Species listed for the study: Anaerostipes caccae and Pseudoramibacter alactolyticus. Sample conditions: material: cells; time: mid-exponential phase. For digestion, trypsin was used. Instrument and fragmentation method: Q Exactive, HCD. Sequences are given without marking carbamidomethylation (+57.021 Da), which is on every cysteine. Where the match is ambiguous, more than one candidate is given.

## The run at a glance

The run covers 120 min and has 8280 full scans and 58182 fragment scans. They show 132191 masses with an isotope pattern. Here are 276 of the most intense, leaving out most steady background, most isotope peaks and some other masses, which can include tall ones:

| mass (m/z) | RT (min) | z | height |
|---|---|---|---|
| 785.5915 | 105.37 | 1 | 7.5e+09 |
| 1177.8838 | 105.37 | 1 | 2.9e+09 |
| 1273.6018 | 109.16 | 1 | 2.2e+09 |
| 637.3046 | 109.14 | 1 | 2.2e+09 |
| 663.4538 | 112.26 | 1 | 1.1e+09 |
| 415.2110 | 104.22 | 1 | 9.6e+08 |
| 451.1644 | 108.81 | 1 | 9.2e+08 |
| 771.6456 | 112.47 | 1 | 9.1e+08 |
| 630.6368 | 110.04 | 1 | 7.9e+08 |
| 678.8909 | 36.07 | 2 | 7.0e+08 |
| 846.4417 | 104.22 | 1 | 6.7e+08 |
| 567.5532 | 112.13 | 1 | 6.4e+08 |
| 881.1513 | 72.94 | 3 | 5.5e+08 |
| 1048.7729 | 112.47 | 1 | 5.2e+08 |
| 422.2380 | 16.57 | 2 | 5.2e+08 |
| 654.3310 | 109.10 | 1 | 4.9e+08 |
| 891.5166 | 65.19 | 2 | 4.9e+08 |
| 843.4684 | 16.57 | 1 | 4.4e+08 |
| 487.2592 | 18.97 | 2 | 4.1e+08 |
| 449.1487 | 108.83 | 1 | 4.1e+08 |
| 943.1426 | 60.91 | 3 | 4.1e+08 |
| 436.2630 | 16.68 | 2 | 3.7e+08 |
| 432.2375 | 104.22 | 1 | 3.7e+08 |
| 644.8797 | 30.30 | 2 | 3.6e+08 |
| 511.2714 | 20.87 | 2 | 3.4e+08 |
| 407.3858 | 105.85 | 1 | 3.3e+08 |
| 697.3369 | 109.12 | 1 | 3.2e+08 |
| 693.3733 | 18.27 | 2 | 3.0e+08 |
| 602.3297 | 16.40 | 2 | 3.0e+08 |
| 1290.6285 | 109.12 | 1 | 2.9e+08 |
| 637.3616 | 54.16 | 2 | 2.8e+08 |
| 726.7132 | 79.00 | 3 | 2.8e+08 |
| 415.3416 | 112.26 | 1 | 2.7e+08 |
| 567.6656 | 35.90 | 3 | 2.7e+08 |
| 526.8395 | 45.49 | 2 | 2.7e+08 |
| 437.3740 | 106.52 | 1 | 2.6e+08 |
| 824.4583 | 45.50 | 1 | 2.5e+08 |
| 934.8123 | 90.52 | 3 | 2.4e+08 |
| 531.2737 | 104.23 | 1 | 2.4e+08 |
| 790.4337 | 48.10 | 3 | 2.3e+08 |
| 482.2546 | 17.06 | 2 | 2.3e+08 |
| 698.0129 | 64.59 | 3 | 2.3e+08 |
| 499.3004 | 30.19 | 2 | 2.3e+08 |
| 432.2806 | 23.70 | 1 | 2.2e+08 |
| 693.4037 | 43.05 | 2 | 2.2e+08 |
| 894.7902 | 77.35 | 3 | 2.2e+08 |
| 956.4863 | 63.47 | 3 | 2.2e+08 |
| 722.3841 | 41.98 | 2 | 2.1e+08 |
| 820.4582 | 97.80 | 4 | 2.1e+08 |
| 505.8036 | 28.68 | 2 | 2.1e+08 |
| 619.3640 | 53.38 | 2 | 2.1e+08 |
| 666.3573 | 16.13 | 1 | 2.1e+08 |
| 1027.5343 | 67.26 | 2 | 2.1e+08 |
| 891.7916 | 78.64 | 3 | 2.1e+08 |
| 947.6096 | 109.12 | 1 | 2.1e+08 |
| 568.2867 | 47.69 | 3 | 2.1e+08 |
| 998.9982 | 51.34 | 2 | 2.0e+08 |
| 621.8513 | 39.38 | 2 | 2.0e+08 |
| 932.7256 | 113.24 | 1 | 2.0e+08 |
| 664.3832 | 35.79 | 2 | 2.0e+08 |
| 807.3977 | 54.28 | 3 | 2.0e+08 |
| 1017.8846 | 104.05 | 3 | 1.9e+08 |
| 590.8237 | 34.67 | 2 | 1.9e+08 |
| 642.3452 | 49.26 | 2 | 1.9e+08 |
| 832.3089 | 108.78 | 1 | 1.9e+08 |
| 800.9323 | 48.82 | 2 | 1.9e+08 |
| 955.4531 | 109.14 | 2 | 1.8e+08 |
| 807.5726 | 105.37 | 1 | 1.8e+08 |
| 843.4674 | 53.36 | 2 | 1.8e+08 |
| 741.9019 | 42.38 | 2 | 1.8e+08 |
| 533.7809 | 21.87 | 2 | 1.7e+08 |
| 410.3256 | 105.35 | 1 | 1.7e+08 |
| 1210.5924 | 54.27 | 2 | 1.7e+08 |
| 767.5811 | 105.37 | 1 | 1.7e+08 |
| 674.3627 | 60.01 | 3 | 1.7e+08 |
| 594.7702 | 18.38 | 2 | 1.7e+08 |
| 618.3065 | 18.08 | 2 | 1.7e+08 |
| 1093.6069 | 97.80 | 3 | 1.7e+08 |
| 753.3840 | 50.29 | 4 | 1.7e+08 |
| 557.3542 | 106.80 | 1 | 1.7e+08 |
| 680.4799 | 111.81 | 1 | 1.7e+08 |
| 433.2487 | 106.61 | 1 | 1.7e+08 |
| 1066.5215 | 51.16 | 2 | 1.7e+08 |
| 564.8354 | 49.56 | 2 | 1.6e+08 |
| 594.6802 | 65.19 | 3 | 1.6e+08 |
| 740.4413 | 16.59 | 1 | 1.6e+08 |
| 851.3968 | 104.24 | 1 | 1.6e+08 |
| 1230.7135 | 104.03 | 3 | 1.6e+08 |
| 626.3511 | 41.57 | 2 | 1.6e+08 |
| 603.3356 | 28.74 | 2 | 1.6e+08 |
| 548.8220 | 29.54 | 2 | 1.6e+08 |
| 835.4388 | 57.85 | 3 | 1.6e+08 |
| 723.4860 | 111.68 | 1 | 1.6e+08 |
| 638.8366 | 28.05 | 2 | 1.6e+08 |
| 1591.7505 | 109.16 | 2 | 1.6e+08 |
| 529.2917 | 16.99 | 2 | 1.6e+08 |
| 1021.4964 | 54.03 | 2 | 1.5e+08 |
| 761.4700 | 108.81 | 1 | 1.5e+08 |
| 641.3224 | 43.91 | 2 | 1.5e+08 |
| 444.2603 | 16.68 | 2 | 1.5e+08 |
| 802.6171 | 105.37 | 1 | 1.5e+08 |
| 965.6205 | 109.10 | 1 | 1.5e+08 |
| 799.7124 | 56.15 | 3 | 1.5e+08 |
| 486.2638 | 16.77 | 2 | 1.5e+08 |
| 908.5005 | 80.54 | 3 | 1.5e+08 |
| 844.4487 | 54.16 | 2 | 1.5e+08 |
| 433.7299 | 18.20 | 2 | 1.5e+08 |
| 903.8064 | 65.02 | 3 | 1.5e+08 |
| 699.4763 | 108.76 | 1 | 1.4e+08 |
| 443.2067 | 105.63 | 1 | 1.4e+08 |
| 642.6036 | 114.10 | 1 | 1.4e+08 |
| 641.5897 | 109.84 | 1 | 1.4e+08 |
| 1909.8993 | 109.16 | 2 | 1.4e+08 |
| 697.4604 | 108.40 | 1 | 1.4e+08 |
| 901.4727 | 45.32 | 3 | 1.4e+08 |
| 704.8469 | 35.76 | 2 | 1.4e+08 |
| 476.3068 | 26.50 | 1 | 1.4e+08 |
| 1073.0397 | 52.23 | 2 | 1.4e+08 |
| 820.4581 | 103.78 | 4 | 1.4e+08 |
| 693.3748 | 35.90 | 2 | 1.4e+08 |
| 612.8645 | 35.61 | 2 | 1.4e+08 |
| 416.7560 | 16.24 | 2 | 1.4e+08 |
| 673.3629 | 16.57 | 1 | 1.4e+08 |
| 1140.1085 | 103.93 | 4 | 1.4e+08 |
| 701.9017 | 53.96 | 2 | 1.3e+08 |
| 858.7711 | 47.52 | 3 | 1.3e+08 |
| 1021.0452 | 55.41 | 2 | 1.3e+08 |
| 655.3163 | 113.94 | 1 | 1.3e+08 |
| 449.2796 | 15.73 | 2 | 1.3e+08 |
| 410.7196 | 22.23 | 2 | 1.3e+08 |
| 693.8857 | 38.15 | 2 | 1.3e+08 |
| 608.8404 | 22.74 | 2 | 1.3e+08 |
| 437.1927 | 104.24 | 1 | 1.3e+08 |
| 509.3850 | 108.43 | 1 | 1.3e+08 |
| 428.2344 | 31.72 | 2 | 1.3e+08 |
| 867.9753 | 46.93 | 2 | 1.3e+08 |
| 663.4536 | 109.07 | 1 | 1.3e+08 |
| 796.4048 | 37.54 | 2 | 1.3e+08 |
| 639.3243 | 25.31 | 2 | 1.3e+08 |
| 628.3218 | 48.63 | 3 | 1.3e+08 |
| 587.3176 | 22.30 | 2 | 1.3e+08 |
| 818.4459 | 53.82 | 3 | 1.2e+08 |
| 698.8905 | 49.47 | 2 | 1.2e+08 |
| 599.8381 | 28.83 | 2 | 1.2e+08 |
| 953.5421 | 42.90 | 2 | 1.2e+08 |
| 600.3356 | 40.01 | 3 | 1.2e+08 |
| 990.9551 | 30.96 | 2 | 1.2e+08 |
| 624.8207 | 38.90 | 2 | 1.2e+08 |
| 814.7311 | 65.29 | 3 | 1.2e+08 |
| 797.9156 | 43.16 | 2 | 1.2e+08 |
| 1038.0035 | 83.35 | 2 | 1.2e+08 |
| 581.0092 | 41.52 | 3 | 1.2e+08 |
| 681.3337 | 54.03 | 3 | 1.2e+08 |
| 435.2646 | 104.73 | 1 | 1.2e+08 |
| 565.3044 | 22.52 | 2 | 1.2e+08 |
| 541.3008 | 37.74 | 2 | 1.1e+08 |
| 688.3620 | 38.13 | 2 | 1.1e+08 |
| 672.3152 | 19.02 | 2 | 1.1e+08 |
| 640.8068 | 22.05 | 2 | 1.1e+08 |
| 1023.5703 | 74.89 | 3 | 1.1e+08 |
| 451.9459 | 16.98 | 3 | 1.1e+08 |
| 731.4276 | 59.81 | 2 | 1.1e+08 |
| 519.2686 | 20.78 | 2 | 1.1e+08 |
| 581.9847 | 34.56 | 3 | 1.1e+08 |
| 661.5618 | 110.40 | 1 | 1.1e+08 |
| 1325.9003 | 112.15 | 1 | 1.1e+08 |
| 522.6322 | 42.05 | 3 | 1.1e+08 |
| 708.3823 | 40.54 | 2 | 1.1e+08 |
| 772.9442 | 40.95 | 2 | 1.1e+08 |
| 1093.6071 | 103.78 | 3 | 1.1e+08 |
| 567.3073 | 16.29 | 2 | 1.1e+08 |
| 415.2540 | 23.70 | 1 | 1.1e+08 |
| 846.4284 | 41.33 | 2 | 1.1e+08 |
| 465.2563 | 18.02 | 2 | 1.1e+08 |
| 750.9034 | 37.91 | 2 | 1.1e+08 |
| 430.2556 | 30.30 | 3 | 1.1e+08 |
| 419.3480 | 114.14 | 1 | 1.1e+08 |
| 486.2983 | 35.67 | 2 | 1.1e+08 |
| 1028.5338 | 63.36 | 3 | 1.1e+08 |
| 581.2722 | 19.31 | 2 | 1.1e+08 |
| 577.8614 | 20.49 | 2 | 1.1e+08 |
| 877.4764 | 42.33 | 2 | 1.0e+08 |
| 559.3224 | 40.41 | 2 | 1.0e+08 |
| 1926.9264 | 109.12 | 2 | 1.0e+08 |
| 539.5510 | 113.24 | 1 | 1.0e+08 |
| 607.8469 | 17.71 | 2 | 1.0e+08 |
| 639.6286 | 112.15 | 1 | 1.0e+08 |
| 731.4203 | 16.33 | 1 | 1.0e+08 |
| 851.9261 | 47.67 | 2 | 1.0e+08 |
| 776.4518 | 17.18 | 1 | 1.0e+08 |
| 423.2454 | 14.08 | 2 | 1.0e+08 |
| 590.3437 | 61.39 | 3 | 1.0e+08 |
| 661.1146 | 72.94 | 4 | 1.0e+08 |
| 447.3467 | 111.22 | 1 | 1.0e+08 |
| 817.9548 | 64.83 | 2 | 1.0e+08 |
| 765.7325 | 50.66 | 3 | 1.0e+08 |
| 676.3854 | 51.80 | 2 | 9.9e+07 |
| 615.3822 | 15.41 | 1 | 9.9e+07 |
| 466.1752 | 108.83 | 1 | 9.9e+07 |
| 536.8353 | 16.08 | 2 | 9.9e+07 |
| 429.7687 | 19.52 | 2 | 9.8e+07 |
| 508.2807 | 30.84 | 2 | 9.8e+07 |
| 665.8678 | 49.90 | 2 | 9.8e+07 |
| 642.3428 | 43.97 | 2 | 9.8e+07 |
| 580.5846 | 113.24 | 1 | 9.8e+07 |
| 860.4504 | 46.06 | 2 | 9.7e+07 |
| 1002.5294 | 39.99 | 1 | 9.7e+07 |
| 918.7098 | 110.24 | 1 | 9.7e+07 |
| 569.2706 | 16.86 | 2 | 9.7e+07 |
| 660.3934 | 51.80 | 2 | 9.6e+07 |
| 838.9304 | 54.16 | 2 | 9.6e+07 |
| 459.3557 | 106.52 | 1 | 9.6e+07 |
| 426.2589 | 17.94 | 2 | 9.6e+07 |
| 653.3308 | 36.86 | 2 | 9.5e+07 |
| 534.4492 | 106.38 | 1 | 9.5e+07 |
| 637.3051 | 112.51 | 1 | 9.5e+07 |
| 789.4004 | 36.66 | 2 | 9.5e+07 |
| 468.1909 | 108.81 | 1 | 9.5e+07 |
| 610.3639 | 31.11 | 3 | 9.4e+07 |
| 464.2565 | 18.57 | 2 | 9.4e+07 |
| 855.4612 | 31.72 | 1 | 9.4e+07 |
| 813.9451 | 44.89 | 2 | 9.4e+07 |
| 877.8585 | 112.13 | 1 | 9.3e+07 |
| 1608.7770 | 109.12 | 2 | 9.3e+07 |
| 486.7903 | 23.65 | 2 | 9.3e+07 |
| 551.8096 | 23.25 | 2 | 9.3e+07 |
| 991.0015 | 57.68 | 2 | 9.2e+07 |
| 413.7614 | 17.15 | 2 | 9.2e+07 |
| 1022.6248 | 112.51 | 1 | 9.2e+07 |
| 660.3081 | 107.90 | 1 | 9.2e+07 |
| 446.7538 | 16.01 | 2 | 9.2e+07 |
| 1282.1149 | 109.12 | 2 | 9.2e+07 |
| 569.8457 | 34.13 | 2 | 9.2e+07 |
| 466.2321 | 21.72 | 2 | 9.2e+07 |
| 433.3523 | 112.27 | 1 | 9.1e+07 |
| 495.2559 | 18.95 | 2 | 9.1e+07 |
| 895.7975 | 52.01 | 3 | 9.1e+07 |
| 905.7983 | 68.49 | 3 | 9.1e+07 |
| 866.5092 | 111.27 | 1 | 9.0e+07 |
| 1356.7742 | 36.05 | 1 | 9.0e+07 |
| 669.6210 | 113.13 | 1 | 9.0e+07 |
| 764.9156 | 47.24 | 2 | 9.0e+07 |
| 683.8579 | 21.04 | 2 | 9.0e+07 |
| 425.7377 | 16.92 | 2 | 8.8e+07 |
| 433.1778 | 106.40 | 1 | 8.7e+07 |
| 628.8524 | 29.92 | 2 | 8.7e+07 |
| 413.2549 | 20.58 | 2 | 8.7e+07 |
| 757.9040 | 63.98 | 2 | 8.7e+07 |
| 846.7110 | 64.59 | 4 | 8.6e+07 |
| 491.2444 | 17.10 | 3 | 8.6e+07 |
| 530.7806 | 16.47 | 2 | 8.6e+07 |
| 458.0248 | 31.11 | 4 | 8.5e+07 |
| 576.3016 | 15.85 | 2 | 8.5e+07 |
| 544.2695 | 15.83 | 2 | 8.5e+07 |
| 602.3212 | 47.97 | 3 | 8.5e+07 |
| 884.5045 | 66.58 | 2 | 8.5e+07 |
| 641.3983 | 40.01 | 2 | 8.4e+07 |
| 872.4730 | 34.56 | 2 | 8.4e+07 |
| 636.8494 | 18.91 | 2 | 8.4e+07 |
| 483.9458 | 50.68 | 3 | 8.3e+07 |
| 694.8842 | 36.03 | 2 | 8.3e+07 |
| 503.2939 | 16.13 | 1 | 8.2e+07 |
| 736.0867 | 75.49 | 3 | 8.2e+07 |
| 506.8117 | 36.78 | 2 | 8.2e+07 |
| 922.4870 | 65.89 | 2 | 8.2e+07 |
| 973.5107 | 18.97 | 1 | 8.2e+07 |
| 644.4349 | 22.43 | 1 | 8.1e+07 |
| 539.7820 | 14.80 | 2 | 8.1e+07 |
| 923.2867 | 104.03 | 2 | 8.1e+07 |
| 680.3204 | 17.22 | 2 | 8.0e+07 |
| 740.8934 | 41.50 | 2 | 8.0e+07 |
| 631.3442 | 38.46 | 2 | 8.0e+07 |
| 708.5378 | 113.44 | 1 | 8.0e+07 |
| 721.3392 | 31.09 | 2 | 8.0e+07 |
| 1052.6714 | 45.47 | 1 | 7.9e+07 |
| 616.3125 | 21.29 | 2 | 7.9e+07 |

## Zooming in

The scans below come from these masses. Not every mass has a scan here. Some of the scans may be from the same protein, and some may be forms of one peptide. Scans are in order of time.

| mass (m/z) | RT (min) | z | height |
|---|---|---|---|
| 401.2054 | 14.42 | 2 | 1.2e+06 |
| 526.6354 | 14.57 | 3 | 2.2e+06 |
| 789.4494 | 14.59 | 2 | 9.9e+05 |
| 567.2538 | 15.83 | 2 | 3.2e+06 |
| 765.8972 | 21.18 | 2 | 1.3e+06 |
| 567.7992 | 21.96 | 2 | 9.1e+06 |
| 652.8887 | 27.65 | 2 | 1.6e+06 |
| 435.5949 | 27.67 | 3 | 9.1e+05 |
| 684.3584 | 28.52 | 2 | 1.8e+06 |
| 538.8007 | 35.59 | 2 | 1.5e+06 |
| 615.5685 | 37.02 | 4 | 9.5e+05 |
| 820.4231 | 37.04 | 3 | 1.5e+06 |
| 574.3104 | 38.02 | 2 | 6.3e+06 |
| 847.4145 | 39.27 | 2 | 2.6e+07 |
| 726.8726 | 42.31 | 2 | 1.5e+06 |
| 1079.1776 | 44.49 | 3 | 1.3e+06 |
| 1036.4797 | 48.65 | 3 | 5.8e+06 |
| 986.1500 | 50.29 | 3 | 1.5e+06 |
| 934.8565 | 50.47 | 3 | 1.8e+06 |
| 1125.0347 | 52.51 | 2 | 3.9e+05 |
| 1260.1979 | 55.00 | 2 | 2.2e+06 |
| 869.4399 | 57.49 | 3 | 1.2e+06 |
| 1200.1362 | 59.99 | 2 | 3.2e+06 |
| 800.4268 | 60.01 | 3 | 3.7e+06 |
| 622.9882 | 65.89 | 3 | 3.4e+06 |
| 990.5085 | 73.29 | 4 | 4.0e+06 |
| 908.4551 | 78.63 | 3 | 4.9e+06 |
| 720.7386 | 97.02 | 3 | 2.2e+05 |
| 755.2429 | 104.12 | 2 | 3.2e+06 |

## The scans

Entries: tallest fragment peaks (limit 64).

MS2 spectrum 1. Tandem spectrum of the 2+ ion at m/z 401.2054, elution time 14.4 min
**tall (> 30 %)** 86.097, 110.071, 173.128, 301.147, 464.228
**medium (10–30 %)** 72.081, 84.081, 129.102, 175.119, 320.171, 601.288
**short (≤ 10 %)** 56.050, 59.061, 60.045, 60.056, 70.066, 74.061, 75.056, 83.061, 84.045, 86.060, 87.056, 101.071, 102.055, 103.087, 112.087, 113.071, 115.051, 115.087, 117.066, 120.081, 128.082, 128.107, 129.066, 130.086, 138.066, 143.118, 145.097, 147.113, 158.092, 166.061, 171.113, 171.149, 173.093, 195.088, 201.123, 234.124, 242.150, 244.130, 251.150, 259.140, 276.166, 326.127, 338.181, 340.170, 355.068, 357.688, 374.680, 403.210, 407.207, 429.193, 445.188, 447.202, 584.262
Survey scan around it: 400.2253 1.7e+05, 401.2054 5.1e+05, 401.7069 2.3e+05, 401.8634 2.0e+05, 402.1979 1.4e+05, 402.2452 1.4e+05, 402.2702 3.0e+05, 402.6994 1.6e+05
Leading candidate: SLHGMTR, probability 0.99
Source protein: Large ribosomal subunit protein uL6 (rplF, E6MHL1)
Fragment assignments: 110.071: immonium H, 464.228: y4, 301.147: y5++, 173.128: a2, 86.097: immonium L/I, 601.288: y5, 175.119: y1, 320.171: b3-H2O, 112.087: immonium R-NH3, 195.088: internal HG, 407.207: y3, 201.123: b2, 259.140: y2-NH3, 74.061: immonium T, 338.181: b3, 251.150: internal LH, 60.045: a1, 158.092: y1-NH3, 276.166: y2, 357.688: y6++, 584.262: y5-NH3, 326.127: internal HGM, 447.202: y4-NH3

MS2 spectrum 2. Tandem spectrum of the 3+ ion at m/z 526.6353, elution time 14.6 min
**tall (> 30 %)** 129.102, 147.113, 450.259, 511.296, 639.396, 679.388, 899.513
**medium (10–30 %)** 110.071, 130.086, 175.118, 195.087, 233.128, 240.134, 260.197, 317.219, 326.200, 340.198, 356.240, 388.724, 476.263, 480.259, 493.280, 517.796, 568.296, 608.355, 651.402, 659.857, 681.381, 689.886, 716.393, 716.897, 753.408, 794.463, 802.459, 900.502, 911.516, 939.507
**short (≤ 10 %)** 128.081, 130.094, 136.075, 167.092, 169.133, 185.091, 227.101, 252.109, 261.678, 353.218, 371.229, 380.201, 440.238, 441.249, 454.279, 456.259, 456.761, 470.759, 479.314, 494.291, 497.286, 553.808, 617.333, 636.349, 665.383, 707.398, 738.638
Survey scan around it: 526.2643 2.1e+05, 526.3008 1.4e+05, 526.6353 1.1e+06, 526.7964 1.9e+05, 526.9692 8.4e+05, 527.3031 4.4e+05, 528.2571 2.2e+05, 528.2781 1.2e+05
Leading candidate: AKRPPEPYKGHGIK, probability 0.99
Source protein: Large ribosomal subunit protein uL6 (rplF, E6MHL1)
Fragment assignments: 129.102: y1-H2O, 679.388: b6, 899.513: y8, 147.113: y1, 511.296: y5, 639.396: y6, 450.259: y8++, 130.086: y1-NH3, 802.459: y7, 356.240: b3, 340.198: b6++, 388.724: b7++, 716.897: b13++ isotope, 480.259: internal RPPE, 659.857: b12++, 110.071: immonium H, 939.507: b8, 260.197: y2, 716.393: b13++, 689.886: y12++, 911.516: a8, 317.219: y3, 195.087: internal GH, 707.398: b13-H2O++, 227.101: internal PE, 252.109: internal GHG, 553.808: b10-H2O++, 454.279: y4, 167.092: internal GH-CO, 136.075: immonium Y, 380.201: internal KGHG

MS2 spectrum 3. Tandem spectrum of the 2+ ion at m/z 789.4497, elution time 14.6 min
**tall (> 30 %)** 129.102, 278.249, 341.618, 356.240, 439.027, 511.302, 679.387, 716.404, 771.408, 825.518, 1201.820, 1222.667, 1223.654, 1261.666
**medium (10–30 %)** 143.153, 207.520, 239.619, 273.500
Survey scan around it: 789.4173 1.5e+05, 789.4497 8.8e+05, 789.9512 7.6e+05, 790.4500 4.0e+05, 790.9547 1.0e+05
The same neutral mass as scan 2, at another charge and at about the same time. Shared peaks include that scan's b3, b6, b13++ and y5.
Leading candidate: AKRPPEPYKGHGIK, probability 0.90
Source protein: Large ribosomal subunit protein uL6 (rplF, E6MHL1)
Fragment assignments: 356.240: b3, 716.404: b13++, 1222.667: y11, 1261.666: b11, 679.387: b6, 511.302: y5, 129.102: y1-H2O

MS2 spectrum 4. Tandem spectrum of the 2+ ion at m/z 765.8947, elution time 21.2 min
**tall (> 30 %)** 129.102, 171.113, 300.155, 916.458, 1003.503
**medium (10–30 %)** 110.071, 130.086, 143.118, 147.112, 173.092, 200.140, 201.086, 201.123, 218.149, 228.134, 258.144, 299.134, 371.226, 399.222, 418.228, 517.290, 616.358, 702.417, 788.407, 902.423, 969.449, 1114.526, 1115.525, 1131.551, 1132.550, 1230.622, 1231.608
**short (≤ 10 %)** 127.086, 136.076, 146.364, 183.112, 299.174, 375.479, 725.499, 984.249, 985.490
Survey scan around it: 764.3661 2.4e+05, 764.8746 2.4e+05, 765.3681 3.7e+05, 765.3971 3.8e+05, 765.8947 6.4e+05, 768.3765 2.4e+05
Leading candidate: VAEVQSGAGDVVAEAK via the M+1 peak, probability 0.99
Source protein: DUF1490 domain-containing protein (HMP0721_1230, E6MGU7)
Fragment assignments: 300.155: b3, 171.113: b2, 1003.503: y11, 129.102: y1-H2O, 916.458: y10, 228.134: internal VQ, 143.118: a2, 218.149: y2, 1115.525: y12-NH3 isotope, 1114.526: y12-NH3, 418.228: y4, 399.222: b4, 1132.550: y12 isotope, 147.112: y1, 173.092: internal AE-CO, 201.086: internal AE, 371.226: a4, 130.086: y1-NH3, 201.123: y2-NH3, 1131.551: y12, 788.407: y8, 1230.622: y13, 517.290: y5, 616.358: y6, 200.140: y2-H2O, 985.490: y11-H2O

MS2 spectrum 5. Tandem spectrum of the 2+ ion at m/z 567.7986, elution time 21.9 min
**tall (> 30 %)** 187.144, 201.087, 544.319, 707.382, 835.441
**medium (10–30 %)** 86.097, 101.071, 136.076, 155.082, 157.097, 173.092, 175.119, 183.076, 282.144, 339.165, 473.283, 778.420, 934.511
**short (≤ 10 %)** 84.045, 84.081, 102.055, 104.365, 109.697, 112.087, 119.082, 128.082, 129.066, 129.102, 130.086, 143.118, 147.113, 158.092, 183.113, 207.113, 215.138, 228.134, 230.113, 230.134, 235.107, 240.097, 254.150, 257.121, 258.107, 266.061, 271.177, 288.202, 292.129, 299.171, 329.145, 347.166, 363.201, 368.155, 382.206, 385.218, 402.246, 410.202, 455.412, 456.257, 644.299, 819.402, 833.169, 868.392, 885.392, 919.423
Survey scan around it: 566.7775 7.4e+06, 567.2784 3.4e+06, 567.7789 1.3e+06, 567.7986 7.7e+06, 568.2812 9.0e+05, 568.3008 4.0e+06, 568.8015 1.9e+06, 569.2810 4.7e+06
Leading candidate: EAVGAYAANIR, probability 0.99
Source protein: Large ribosomal subunit protein uL6 (rplF, E6MHL1)
Fragment assignments: 835.441: y8, 201.087: b2, 707.382: y6, 544.319: y5, 173.092: a2, 339.165: b4-H2O, 778.420: y7, 473.283: y4, 934.511: y9, 183.076: b2-H2O, 175.119: y1, 282.144: b3-H2O, 86.097: immonium L/I, 136.076: immonium Y, 157.097: internal VG, 101.071: internal GA-CO, 129.066: internal GA, 102.055: a1, 84.045: immonium E-H2O, 129.102: internal VG-CO, 228.134: internal NI, 207.113: internal AY-CO, 292.129: internal GAY, 235.107: internal AY, 402.246: y3, 410.202: b5-H2O, 288.202: y2, 385.218: y3-NH3, 299.171: internal ANI, 644.299: b7-H2O, 456.257: y4-NH3, 158.092: y1-NH3, 112.087: immonium R-NH3, 271.177: y2-NH3

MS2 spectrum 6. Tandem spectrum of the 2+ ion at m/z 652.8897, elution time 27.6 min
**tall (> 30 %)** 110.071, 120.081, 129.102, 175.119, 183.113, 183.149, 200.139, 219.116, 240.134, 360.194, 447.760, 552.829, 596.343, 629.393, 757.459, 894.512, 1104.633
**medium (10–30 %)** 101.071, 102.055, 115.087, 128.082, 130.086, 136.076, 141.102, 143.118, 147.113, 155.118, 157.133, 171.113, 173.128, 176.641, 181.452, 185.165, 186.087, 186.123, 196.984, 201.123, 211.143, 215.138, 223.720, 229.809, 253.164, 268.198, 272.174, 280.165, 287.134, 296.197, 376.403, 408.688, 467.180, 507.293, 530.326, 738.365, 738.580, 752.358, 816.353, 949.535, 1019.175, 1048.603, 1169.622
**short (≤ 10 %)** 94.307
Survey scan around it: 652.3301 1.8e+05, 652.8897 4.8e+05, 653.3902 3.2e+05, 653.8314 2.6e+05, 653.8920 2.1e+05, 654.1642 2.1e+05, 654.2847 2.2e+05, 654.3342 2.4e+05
Leading candidate: LSPIHQVLIER, probability 0.99
Source protein: Carbamoyl phosphate synthase large chain (carB, E6MJV2)
Fragment assignments: 894.512: y7, 757.459: y6, 447.760: y7++, 552.829: y9++, 110.071: immonium H, 175.119: y1, 183.113: b2-H2O, 183.149: internal PI-CO, 629.393: y5, 596.343: y10++, 1104.633: y9, 530.326: y4, 201.123: b2, 173.128: a2, 280.165: b3-H2O, 211.143: internal PI, 287.134: y2-NH3, 101.071: immonium Q, 102.055: immonium E

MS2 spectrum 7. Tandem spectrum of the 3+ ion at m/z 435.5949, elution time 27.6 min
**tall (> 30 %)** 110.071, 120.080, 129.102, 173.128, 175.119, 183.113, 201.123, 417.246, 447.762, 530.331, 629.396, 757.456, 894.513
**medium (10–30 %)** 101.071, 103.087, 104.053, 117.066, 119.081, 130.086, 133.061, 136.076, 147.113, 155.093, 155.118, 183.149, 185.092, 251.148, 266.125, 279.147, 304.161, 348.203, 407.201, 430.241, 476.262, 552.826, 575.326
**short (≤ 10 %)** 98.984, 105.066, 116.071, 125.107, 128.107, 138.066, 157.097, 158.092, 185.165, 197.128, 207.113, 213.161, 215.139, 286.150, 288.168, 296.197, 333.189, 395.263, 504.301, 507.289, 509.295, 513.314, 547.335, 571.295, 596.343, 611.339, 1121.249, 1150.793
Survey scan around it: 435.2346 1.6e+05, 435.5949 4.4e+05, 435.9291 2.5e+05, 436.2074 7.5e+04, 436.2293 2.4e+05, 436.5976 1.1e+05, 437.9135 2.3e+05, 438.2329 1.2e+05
The same neutral mass as scan 6, at another charge and at about the same time. Shared peaks include that scan's y1, y4, y5, y6, y7, y7++, y9++ and y10++.
Leading candidate: LSPIHQVLIER, probability 0.99
Source protein: Carbamoyl phosphate synthase large chain (carB, E6MJV2)
Fragment assignments: 110.071: immonium H, 173.128: a2, 201.123: b2, 757.456: y6, 447.762: y7++, 894.513: y7, 175.119: y1, 530.331: y4, 183.113: b2-H2O, 629.396: y5, 417.246: y3, 101.071: immonium Q, 552.826: y9++, 185.092: internal SP, 476.262: internal PIHQ, 251.148: internal IH, 266.125: internal HQ, 348.203: internal PIH, 575.326: internal PIHQV, 304.161: y2, 213.161: internal VL, 596.343: y10++, 157.097: internal SP-CO, 185.165: internal VL-CO, 286.150: y2-H2O, 504.301: y8++, 158.092: y1-NH3

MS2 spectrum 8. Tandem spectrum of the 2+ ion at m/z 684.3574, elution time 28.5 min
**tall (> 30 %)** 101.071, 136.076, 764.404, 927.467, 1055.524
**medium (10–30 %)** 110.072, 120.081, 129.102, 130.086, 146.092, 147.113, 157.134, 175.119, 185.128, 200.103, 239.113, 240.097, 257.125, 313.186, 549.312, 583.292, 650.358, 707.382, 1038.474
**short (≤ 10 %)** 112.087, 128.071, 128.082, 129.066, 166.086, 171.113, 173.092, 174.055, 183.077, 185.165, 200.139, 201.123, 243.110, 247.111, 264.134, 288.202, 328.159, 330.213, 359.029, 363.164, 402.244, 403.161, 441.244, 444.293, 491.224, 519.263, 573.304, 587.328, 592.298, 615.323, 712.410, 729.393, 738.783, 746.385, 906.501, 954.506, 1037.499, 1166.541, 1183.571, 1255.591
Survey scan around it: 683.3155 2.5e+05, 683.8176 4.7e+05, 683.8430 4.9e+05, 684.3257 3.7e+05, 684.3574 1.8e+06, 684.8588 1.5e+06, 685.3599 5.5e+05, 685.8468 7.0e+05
Leading candidate: IAQQYGGTFNLR, probability 0.99
Source protein: Glutamine--tRNA ligase (glnS, E6MEZ1)
Fragment assignments: 764.404: y7, 927.467: y8, 1055.524: y9, 101.071: immonium Q, 136.076: immonium Y, 313.186: b3, 185.128: b2, 175.119: y1, 257.125: internal QQ, 583.292: y10-H2O++, 157.134: a2, 707.382: y6, 200.103: internal AQ, 120.081: immonium F, 650.358: y5, 549.312: y4, 402.244: y3, 1183.571: y10, 441.244: b4, 491.224: internal AQQY, 112.087: immonium R-NH3, 519.263: y9-H2O++, 328.159: internal AQQ, 592.298: y10++, 363.164: internal TFN, 746.385: y7-H2O, 288.202: y2

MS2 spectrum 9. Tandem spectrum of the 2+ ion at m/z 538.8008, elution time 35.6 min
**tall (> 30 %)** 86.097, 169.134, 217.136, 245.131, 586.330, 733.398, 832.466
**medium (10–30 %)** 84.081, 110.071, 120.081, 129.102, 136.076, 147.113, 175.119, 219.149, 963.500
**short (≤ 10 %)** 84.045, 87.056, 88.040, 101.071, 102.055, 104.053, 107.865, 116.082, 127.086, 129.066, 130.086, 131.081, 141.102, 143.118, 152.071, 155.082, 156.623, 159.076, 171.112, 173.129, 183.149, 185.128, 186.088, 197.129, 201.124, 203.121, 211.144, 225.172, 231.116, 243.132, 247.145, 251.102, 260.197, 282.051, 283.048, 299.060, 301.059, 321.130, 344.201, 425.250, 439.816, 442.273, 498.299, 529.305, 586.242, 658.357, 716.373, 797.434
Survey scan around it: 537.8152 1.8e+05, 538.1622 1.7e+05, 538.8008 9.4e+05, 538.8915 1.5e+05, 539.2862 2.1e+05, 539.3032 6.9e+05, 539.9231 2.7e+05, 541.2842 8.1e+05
Leading candidate: IMVFGSGPIR, probability 0.99
Source protein: Carbamoyl phosphate synthase large chain (carB, E6MJV2)
Fragment assignments: 86.097: immonium L/I, 217.136: a2, 733.398: y7, 832.466: y8, 245.131: b2, 586.330: y6, 120.081: immonium F, 175.119: y1, 963.500: y9, 219.149: internal VF-CO, 104.053: immonium M, 203.121: internal MV-CO, 442.273: y4, 344.201: b3, 529.305: y5, 211.144: internal PI, 425.250: y4-NH3, 155.082: internal GP, 127.086: internal GP-CO, 247.145: internal VF, 183.149: internal PI-CO, 231.116: internal MV, 716.373: y7-NH3

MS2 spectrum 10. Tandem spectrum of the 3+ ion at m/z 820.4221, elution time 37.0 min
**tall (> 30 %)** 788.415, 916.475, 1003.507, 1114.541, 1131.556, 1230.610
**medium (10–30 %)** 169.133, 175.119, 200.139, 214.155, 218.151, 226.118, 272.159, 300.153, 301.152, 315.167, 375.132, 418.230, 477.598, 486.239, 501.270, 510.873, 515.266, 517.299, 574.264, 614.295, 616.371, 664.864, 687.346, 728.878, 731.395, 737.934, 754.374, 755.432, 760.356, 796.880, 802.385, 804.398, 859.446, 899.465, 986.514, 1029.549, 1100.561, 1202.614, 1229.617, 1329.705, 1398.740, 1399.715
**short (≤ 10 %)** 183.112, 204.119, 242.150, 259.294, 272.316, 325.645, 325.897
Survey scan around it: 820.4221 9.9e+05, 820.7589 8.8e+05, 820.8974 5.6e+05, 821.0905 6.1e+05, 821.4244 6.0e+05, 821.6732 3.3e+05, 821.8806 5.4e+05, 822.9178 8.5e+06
Leading candidate: AKDCVLDKVAEVQSGAGDVVAEAK, probability 0.99
Source protein: DUF1490 domain-containing protein (HMP0721_1230, E6MGU7)
Fragment assignments: 1003.507: y11, 916.475: y10, 1131.556: y12, 788.415: y8, 1114.541: y12-NH3, 1230.610: y13, 802.385: b7, 418.230: y4, 218.151: y2, 687.346: b6, 1229.617: b11, 1029.549: b9, 375.132: internal DCV, 574.264: b5, 315.167: b3, 517.299: y5, 1100.561: b10, 200.139: b2, 859.446: y9, 728.878: b13++, 515.266: b9++, 731.395: y7, 616.371: y6, 183.112: b2-NH3

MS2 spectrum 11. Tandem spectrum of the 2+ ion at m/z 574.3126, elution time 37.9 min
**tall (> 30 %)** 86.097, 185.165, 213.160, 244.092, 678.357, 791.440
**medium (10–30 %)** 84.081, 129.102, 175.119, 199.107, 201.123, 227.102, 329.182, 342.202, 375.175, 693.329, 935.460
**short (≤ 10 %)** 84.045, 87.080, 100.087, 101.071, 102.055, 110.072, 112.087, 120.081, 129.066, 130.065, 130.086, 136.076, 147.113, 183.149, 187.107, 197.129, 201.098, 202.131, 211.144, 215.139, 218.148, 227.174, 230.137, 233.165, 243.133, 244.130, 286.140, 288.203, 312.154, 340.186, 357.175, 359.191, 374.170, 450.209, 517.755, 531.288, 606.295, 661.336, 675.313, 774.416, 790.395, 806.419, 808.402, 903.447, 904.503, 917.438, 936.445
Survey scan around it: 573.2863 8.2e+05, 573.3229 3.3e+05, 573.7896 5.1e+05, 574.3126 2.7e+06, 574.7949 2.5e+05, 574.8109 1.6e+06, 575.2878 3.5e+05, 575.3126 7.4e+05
Leading candidate: VLEISGVGW[Dioxidation]R, probability 0.90
Source protein: Large ribosomal subunit protein uL6 (rplF, E6MHL1)
Fragment assignments: 86.097: immonium L/I, 185.165: a2, 213.160: b2, 175.119: y1, 342.202: b3, 935.460: y8, 693.329: y6, 375.175: y2-H2O, 806.419: y7, 102.055: immonium E, 84.045: immonium E-H2O, 675.313: y6-H2O, 112.087: immonium R-NH3, 917.438: y8-H2O, 606.295: y5, 450.209: y3, 244.130: internal SGV

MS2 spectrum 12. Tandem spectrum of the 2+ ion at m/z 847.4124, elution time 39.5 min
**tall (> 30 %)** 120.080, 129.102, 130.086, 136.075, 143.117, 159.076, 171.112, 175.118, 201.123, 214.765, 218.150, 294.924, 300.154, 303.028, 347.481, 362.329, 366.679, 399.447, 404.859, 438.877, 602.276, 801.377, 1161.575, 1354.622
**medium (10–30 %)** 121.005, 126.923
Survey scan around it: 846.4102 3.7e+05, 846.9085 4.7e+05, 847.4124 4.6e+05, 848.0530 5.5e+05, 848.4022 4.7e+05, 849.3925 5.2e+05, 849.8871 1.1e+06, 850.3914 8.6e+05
Leading candidate: unknown

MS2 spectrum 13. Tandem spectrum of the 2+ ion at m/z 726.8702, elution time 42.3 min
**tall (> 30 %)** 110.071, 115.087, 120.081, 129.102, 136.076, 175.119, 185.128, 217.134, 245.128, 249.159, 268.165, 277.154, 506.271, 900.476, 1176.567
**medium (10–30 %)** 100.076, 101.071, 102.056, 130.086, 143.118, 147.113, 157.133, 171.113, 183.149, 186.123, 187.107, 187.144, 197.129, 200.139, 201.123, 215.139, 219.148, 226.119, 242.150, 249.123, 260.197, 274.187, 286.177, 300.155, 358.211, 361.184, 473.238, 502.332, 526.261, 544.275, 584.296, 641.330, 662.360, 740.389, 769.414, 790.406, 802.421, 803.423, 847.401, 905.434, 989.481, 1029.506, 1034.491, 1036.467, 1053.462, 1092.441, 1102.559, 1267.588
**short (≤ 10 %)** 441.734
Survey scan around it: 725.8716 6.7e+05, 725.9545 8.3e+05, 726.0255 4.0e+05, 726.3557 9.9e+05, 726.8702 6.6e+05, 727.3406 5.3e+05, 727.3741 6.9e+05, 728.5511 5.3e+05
Leading candidate: LYFEPLTAEDVR, probability 0.99
Source protein: Carbamoyl phosphate synthase large chain (carB, E6MJV2)
Fragment assignments: 900.476: y8, 120.081: immonium F, 136.076: immonium Y, 249.159: a2, 277.154: b2, 175.119: y1, 268.165: internal LTA-H2O, 274.187: y2, 286.177: internal LTA, 803.423: y7, 102.056: immonium E, 441.734: y8-H2O++

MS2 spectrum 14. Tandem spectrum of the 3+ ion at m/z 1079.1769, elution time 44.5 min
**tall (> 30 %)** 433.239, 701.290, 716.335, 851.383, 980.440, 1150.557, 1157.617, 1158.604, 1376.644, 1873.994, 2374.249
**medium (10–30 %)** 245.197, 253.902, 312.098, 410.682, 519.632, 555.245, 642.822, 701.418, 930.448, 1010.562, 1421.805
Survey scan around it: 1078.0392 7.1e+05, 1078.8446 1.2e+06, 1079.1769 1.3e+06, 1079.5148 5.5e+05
Leading candidate: KLIMNLGYSHPVEMEDPEGIETAMDGQTK via the M+2 peak, probability 0.40 or KLIMN[Deamidated]LGYSHPVEMEDPEGIETAMDGQTK via the M+1 peak, probability 0.20 or another sequence or form, probability 0.40
The 1 Da shift has two readings: isotope or deamidation.
Source protein: Large ribosomal subunit protein uL6 (rplF, E6MHL1), if the peptide is right
Fragment assignments under the best match: 1376.644: y13, 1157.617: b10, 980.440: y9, 1150.557: y11, 851.383: y8, 433.239: y4

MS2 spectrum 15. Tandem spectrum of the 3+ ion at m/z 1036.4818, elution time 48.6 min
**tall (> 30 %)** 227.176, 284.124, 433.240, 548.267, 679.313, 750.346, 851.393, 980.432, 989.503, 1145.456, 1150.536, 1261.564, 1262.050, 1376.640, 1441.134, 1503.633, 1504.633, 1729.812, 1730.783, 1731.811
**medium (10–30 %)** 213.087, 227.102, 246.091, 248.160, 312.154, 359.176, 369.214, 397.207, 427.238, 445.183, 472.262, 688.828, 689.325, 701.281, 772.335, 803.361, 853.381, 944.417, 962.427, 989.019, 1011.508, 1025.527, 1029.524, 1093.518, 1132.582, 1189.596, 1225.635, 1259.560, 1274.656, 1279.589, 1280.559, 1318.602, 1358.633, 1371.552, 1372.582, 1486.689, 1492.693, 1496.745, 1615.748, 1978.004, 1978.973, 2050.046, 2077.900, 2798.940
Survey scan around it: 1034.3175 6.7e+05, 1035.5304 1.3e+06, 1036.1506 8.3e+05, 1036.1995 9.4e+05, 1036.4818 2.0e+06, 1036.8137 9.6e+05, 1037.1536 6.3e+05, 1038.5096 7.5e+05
Leading candidate: LIMNLGYSHPVEMEDPEGIETAMDGQTK via the M+2 peak, probability 0.99
Source protein: Large ribosomal subunit protein uL6 (rplF, E6MHL1)
Fragment assignments: 1376.640: y13, 980.432: y9, 227.176: b2, 1150.536: y11, 851.393: y8, 433.240: y4, 750.346: y7, 679.313: y6, 1729.812: b15, 548.267: y5, 284.124: internal PEG, 1261.564: y12-H2O, 689.325: y13++ isotope, 688.828: y13++, 472.262: b4, 1093.518: y10, 227.102: internal PE, 359.176: internal IMN, 1279.589: y12, 248.160: y2, 701.281: internal PVEMED, 962.427: y9-H2O, 1029.524: b9, 445.183: internal GYSH, 1011.508: b9-H2O, 1358.633: y13-H2O, 213.087: internal DP, 1225.635: b11, 397.207: internal PEGI, 246.091: internal MN

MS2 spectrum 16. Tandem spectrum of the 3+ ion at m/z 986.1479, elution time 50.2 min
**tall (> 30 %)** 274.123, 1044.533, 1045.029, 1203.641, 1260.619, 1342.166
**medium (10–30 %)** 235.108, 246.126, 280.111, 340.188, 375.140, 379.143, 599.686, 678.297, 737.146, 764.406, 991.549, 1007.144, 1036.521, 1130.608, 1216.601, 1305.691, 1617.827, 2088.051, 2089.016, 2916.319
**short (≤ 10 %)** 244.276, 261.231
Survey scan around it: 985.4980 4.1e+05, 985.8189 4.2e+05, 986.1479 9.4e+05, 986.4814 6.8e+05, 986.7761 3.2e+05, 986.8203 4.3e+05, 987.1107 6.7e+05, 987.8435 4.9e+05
Leading candidate: not identified

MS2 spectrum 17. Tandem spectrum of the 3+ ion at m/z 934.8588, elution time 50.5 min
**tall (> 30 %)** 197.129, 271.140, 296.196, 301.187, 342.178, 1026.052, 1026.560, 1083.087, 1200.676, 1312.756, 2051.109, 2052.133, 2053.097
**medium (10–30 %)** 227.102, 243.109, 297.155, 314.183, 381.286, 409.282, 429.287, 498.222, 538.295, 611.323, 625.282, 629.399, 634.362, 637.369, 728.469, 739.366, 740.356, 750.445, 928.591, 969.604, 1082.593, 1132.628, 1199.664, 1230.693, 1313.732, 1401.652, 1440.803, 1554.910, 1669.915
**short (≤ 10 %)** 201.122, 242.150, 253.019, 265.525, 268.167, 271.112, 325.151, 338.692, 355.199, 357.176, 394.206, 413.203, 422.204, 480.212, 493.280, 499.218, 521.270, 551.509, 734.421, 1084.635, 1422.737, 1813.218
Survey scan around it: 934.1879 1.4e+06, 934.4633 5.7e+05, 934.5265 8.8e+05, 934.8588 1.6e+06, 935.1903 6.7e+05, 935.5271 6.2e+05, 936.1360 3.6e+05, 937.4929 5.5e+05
Leading candidate: VGNAPVVIPEGVDIQIDDQIVTVKGPK via the M+2 peak, probability 0.99
Source protein: Large ribosomal subunit protein uL6 (rplF, E6MHL1)
Fragment assignments: 1026.560: y19++ isotope, 296.196: internal PVV, 271.140: b3, 1026.052: y19++, 2051.109: y19, 1312.756: y12, 1200.676: y11 isotope, 1083.087: y20++ isotope, 301.187: y3, 342.178: b4, 409.282: internal PVVI, 1199.664: y11, 1313.732: y25-H2O++, 498.222: internal PEGVD, 629.399: y6, 314.183: a4, 1440.803: y13, 637.369: b7, 728.469: y7, 1082.593: y20++, 750.445: b8, 429.287: y4, 243.109: internal GNA, 1132.628: b12, 538.295: b6, 969.604: y9, 521.270: b6-NH3, 1084.635: y10, 325.151: b4-NH3, 357.176: internal DIQ, 422.204: b5-NH3, 268.167: internal APV

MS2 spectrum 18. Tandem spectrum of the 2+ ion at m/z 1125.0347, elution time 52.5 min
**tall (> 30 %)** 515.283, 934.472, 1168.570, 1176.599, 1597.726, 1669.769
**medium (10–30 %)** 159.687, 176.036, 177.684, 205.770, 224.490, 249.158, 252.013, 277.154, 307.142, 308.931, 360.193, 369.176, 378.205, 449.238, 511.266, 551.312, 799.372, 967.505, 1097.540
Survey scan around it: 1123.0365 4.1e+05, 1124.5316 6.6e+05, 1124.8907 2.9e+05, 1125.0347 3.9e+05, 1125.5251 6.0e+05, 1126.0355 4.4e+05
Leading candidate: YLTAMADDQAAYDELTDTLK via the M+1 peak, probability 0.90
Source protein: Flavin-dependent thymidylate synthase (thyX, E6MEF2)
Fragment assignments: 1597.726: y14, 1168.570: y10, 934.472: y8, 799.372: y14++, 1097.540: y9, 449.238: b4, 249.158: a2, 277.154: b2, 360.193: b3-H2O, 378.205: b3

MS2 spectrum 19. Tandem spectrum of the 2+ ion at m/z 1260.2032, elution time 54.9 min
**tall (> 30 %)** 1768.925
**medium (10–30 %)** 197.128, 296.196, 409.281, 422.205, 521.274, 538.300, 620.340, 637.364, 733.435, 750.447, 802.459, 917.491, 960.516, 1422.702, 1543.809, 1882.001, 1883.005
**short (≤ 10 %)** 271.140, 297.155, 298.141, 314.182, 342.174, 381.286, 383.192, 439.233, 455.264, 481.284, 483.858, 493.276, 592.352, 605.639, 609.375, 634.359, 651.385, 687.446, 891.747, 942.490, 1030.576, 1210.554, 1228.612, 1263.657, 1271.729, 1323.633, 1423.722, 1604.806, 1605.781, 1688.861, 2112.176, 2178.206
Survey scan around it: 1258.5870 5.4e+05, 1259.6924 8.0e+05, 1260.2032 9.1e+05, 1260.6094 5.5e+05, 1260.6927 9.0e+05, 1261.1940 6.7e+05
Leading candidate: VGNAPVVIPEGVDIQIDDQIVTVK via the M+1 peak, probability 0.90
Source protein: Large ribosomal subunit protein uL6 (rplF, E6MHL1)
Fragment assignments: 1768.925: y16, 296.196: internal PVV, 750.447: b8, 521.274: b6-NH3, 637.364: b7, 620.340: b7-NH3, 538.300: b6, 1883.005: y17 isotope, 422.205: b5-NH3, 409.281: internal PVVI, 197.128: internal PV, 733.435: b8-NH3, 917.491: y8, 1882.001: y17, 802.459: y7, 342.174: b4, 271.140: b3, 1030.576: y9, 687.446: y6, 1271.729: y11, 439.233: b5, 609.375: a7, 314.182: a4, 383.192: internal PEGV

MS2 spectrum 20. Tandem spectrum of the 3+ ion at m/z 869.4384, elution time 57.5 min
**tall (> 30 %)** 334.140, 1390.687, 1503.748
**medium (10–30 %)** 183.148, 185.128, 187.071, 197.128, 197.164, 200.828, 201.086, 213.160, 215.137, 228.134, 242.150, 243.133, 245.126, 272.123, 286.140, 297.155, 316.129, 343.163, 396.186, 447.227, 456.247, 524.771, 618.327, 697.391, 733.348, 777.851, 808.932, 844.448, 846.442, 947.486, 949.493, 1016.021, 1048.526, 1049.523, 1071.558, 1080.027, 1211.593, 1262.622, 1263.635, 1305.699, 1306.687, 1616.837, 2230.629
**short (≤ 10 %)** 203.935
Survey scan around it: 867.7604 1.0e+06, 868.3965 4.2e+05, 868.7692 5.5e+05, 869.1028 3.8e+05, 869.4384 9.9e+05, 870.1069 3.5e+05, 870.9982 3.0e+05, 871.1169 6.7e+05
Leading candidate: EGFLEAN[Deamidated]GVALLGADVTTIDKAEDR via the M+1 peak, probability 0.90
Source protein: Carbamoyl phosphate synthase large chain (carB, E6MJV2)
Fragment assignments: 1390.687: y13, 1503.748: y14, 334.140: b3, 187.071: b2, 1616.837: y15, 1049.523: b21-H2O++, 1263.635: y11 isotope, 243.133: internal LE, 1048.526: y9, 185.128: internal AL, 947.486: y8, 1262.622: y11, 844.448: y16++, 1080.027: y21++, 808.932: y15++, 846.442: y7, 316.129: b3-H2O, 197.128: internal TI-H2O, 215.137: internal TI, 618.327: y5, 343.163: internal AN[Deamidated]GV, 242.150: internal LGA, 733.348: y6, 286.140: internal ADV, 524.771: y9++, 272.123: internal N[Deamidated]GV, 447.227: b4, 201.086: internal EA, 228.134: internal GVA

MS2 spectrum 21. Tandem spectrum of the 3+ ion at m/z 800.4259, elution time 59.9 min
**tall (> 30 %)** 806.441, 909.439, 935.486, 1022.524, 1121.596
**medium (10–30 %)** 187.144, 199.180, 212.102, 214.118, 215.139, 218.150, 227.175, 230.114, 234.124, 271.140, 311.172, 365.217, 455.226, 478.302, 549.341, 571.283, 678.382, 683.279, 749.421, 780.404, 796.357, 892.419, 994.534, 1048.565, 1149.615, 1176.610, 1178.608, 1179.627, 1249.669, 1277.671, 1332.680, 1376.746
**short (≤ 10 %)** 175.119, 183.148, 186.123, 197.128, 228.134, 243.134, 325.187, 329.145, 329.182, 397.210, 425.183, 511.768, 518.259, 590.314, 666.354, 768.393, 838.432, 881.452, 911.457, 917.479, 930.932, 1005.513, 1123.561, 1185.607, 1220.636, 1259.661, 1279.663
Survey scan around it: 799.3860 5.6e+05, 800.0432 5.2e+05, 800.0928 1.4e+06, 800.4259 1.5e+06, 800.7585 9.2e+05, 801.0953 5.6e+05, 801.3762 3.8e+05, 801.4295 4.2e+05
Leading candidate: IISHSQNEIVGATLEGAEALFAK via the M+1 peak, probability 0.99
Source protein: DNA-directed RNA polymerase subunit omega (rpoZ, E6MFJ1)
Fragment assignments: 909.439: b8, 806.441: y8, 1022.524: b9, 935.486: y9, 1121.596: b10, 365.217: y3, 1277.671: y13, 1149.615: y11, 215.139: internal TL, 1048.565: y10, 455.226: b8++, 549.341: y5, 749.421: y7, 212.102: internal GAT-H2O, 187.144: internal TL-CO, 678.382: y6, 199.180: a2, 218.150: y2, 478.302: y4, 1178.608: b11, 1332.680: b13-H2O, 230.114: internal GAT, 1249.669: b12, 227.175: b2, 1376.746: y14, 780.404: b7, 892.419: b8-NH3, 994.534: a9, 1005.513: b9-NH3, 329.145: internal GAEA, 511.768: b9++, 917.479: y9-H2O, 197.128: internal TL-H2O, 1220.636: y12, 243.134: internal EI, 666.354: b6, 228.134: internal VGA, 881.452: a8, 1259.661: y13-H2O, 329.182: internal VGAT

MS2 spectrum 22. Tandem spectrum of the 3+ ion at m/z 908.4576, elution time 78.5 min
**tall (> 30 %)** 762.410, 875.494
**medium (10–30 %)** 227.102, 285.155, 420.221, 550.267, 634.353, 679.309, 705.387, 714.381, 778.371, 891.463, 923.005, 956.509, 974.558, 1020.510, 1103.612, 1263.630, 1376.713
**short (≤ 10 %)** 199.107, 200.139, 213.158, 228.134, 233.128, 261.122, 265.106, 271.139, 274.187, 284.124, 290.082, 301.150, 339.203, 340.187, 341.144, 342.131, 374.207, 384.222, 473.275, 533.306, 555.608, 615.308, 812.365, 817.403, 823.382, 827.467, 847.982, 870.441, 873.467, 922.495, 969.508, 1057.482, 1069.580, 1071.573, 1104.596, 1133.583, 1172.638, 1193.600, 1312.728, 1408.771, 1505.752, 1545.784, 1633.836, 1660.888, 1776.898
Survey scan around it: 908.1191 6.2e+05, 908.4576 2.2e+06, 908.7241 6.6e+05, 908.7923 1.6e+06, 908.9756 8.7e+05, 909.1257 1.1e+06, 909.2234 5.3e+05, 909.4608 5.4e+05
Leading candidate: FDAYSM[Oxidation]IILQFIISWKQPAPSSY via the M+2 peak, probability 0.35 or another sequence or form, probability 0.65
Source protein: Uncharacterized protein (ANACAC_01169, B0MC78, Anaerostipes caccae), if the peptide is right
Fragment assignments: 762.410: y13++, 1263.630: y11, 1376.713: y12, 1505.752: y13-H2O, 1104.596: y19-NH3++, 1069.580: y18++, 1633.836: y14-H2O

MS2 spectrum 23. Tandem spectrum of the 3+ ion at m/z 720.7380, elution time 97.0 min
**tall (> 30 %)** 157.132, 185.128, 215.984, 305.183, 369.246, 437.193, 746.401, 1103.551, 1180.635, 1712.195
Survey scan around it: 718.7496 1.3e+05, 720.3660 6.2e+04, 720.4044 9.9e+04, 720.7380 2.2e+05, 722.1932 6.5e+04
Leading candidate: IAALIAVGFSLDEIVNDITGK via the M+1 peak, probability 0.90
Source protein: Carbamoyl phosphate synthase large chain (carB, E6MJV2)
Fragment assignments: 1103.551: y10, 305.183: y3, 746.401: y7, 369.246: b4, 185.128: b2, 157.132: a2

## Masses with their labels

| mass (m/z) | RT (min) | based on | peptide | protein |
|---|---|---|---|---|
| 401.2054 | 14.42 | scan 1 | SLHGMTR | rplF |
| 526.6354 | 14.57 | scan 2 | AKRPPEPYKGHGIK | rplF |
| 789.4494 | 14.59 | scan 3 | AKRPPEPYKGHGIK | rplF |
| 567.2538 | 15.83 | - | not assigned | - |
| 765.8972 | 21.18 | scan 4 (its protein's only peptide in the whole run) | VAEVQSGAGDVVAEAK via the M+1 peak | DUF1490 domain-containing protein (E6MGU7) (rests on one peptide) |
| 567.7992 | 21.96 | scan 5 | EAVGAYAANIR | rplF |
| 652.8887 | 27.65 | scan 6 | LSPIHQVLIER | carB |
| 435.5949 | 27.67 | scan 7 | LSPIHQVLIER | carB |
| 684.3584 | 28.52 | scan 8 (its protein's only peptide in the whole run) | IAQQYGGTFNLR | glnS (rests on one peptide) |
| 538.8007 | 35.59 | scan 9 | IMVFGSGPIR | carB |
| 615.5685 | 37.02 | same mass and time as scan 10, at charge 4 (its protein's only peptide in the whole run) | AKDCVLDKVAEVQSGAGDVVAEAK | DUF1490 domain-containing protein (E6MGU7) (rests on one peptide) |
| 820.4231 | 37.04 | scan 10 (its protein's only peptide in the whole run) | AKDCVLDKVAEVQSGAGDVVAEAK | DUF1490 domain-containing protein (E6MGU7) (rests on one peptide) |
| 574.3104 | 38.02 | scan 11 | VLEISGVGW[Dioxidation]R | rplF |
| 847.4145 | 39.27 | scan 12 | not assigned | - |
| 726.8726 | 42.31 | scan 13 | LYFEPLTAEDVR | carB |
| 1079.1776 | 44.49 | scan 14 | KLIMNLGYSHPVEMEDPEGIETAMDGQTK via the M+2 peak (only a guess) | rplF, if the peptide is right |
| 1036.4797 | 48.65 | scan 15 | LIMNLGYSHPVEMEDPEGIETAMDGQTK via the M+2 peak | rplF |
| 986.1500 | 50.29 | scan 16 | not assigned | - |
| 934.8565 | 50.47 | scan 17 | VGNAPVVIPEGVDIQIDDQIVTVKGPK via the M+2 peak | rplF |
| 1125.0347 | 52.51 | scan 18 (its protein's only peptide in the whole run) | YLTAMADDQAAYDELTDTLK via the M+1 peak | thyX (rests on one peptide) |
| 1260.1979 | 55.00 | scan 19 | VGNAPVVIPEGVDIQIDDQIVTVK via the M+1 peak | rplF |
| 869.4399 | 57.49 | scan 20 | EGFLEAN[Deamidated]GVALLGADVTTIDKAEDR via the M+1 peak | carB |
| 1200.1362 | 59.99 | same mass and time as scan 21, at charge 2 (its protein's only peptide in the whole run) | IISHSQNEIVGATLEGAEALFAK via the M+1 peak | rpoZ (rests on one peptide) |
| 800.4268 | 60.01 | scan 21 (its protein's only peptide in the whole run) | IISHSQNEIVGATLEGAEALFAK via the M+1 peak | rpoZ (rests on one peptide) |
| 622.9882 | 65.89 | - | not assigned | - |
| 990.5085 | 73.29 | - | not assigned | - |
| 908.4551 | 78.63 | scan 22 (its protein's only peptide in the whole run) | FDAYSM[Oxidation]IILQFIISWKQPAPSSY via the M+2 peak (only a guess) | Uncharacterized protein (B0MC78), if the peptide is right (rests on one peptide) |
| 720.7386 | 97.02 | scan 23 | IAALIAVGFSLDEIVNDITGK via the M+1 peak | carB |
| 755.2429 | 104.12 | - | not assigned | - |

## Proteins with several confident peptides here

- Scans 1, 2, 3, 5, 11, 15, 17 and 19: 7 peptides of Large ribosomal subunit protein uL6 (rplF, E6MHL1). These scans cover residues 4-30, 63-69, 86-95, 103-130 and 139-163 of its 177 residues. Scan 14 may belong here too.
- Scans 4 and 10: 2 peptides of DUF1490 domain-containing protein (HMP0721_1230, E6MGU7). These scans cover residues 44-67 of its 92 residues.
- Scans 6, 7, 9, 13, 20 and 23: 5 peptides of Carbamoyl phosphate synthase large chain (carB, E6MJV2). These scans cover residues 105-129, 198-208, 321-341, 570-579 and 624-635 of its 1081 residues.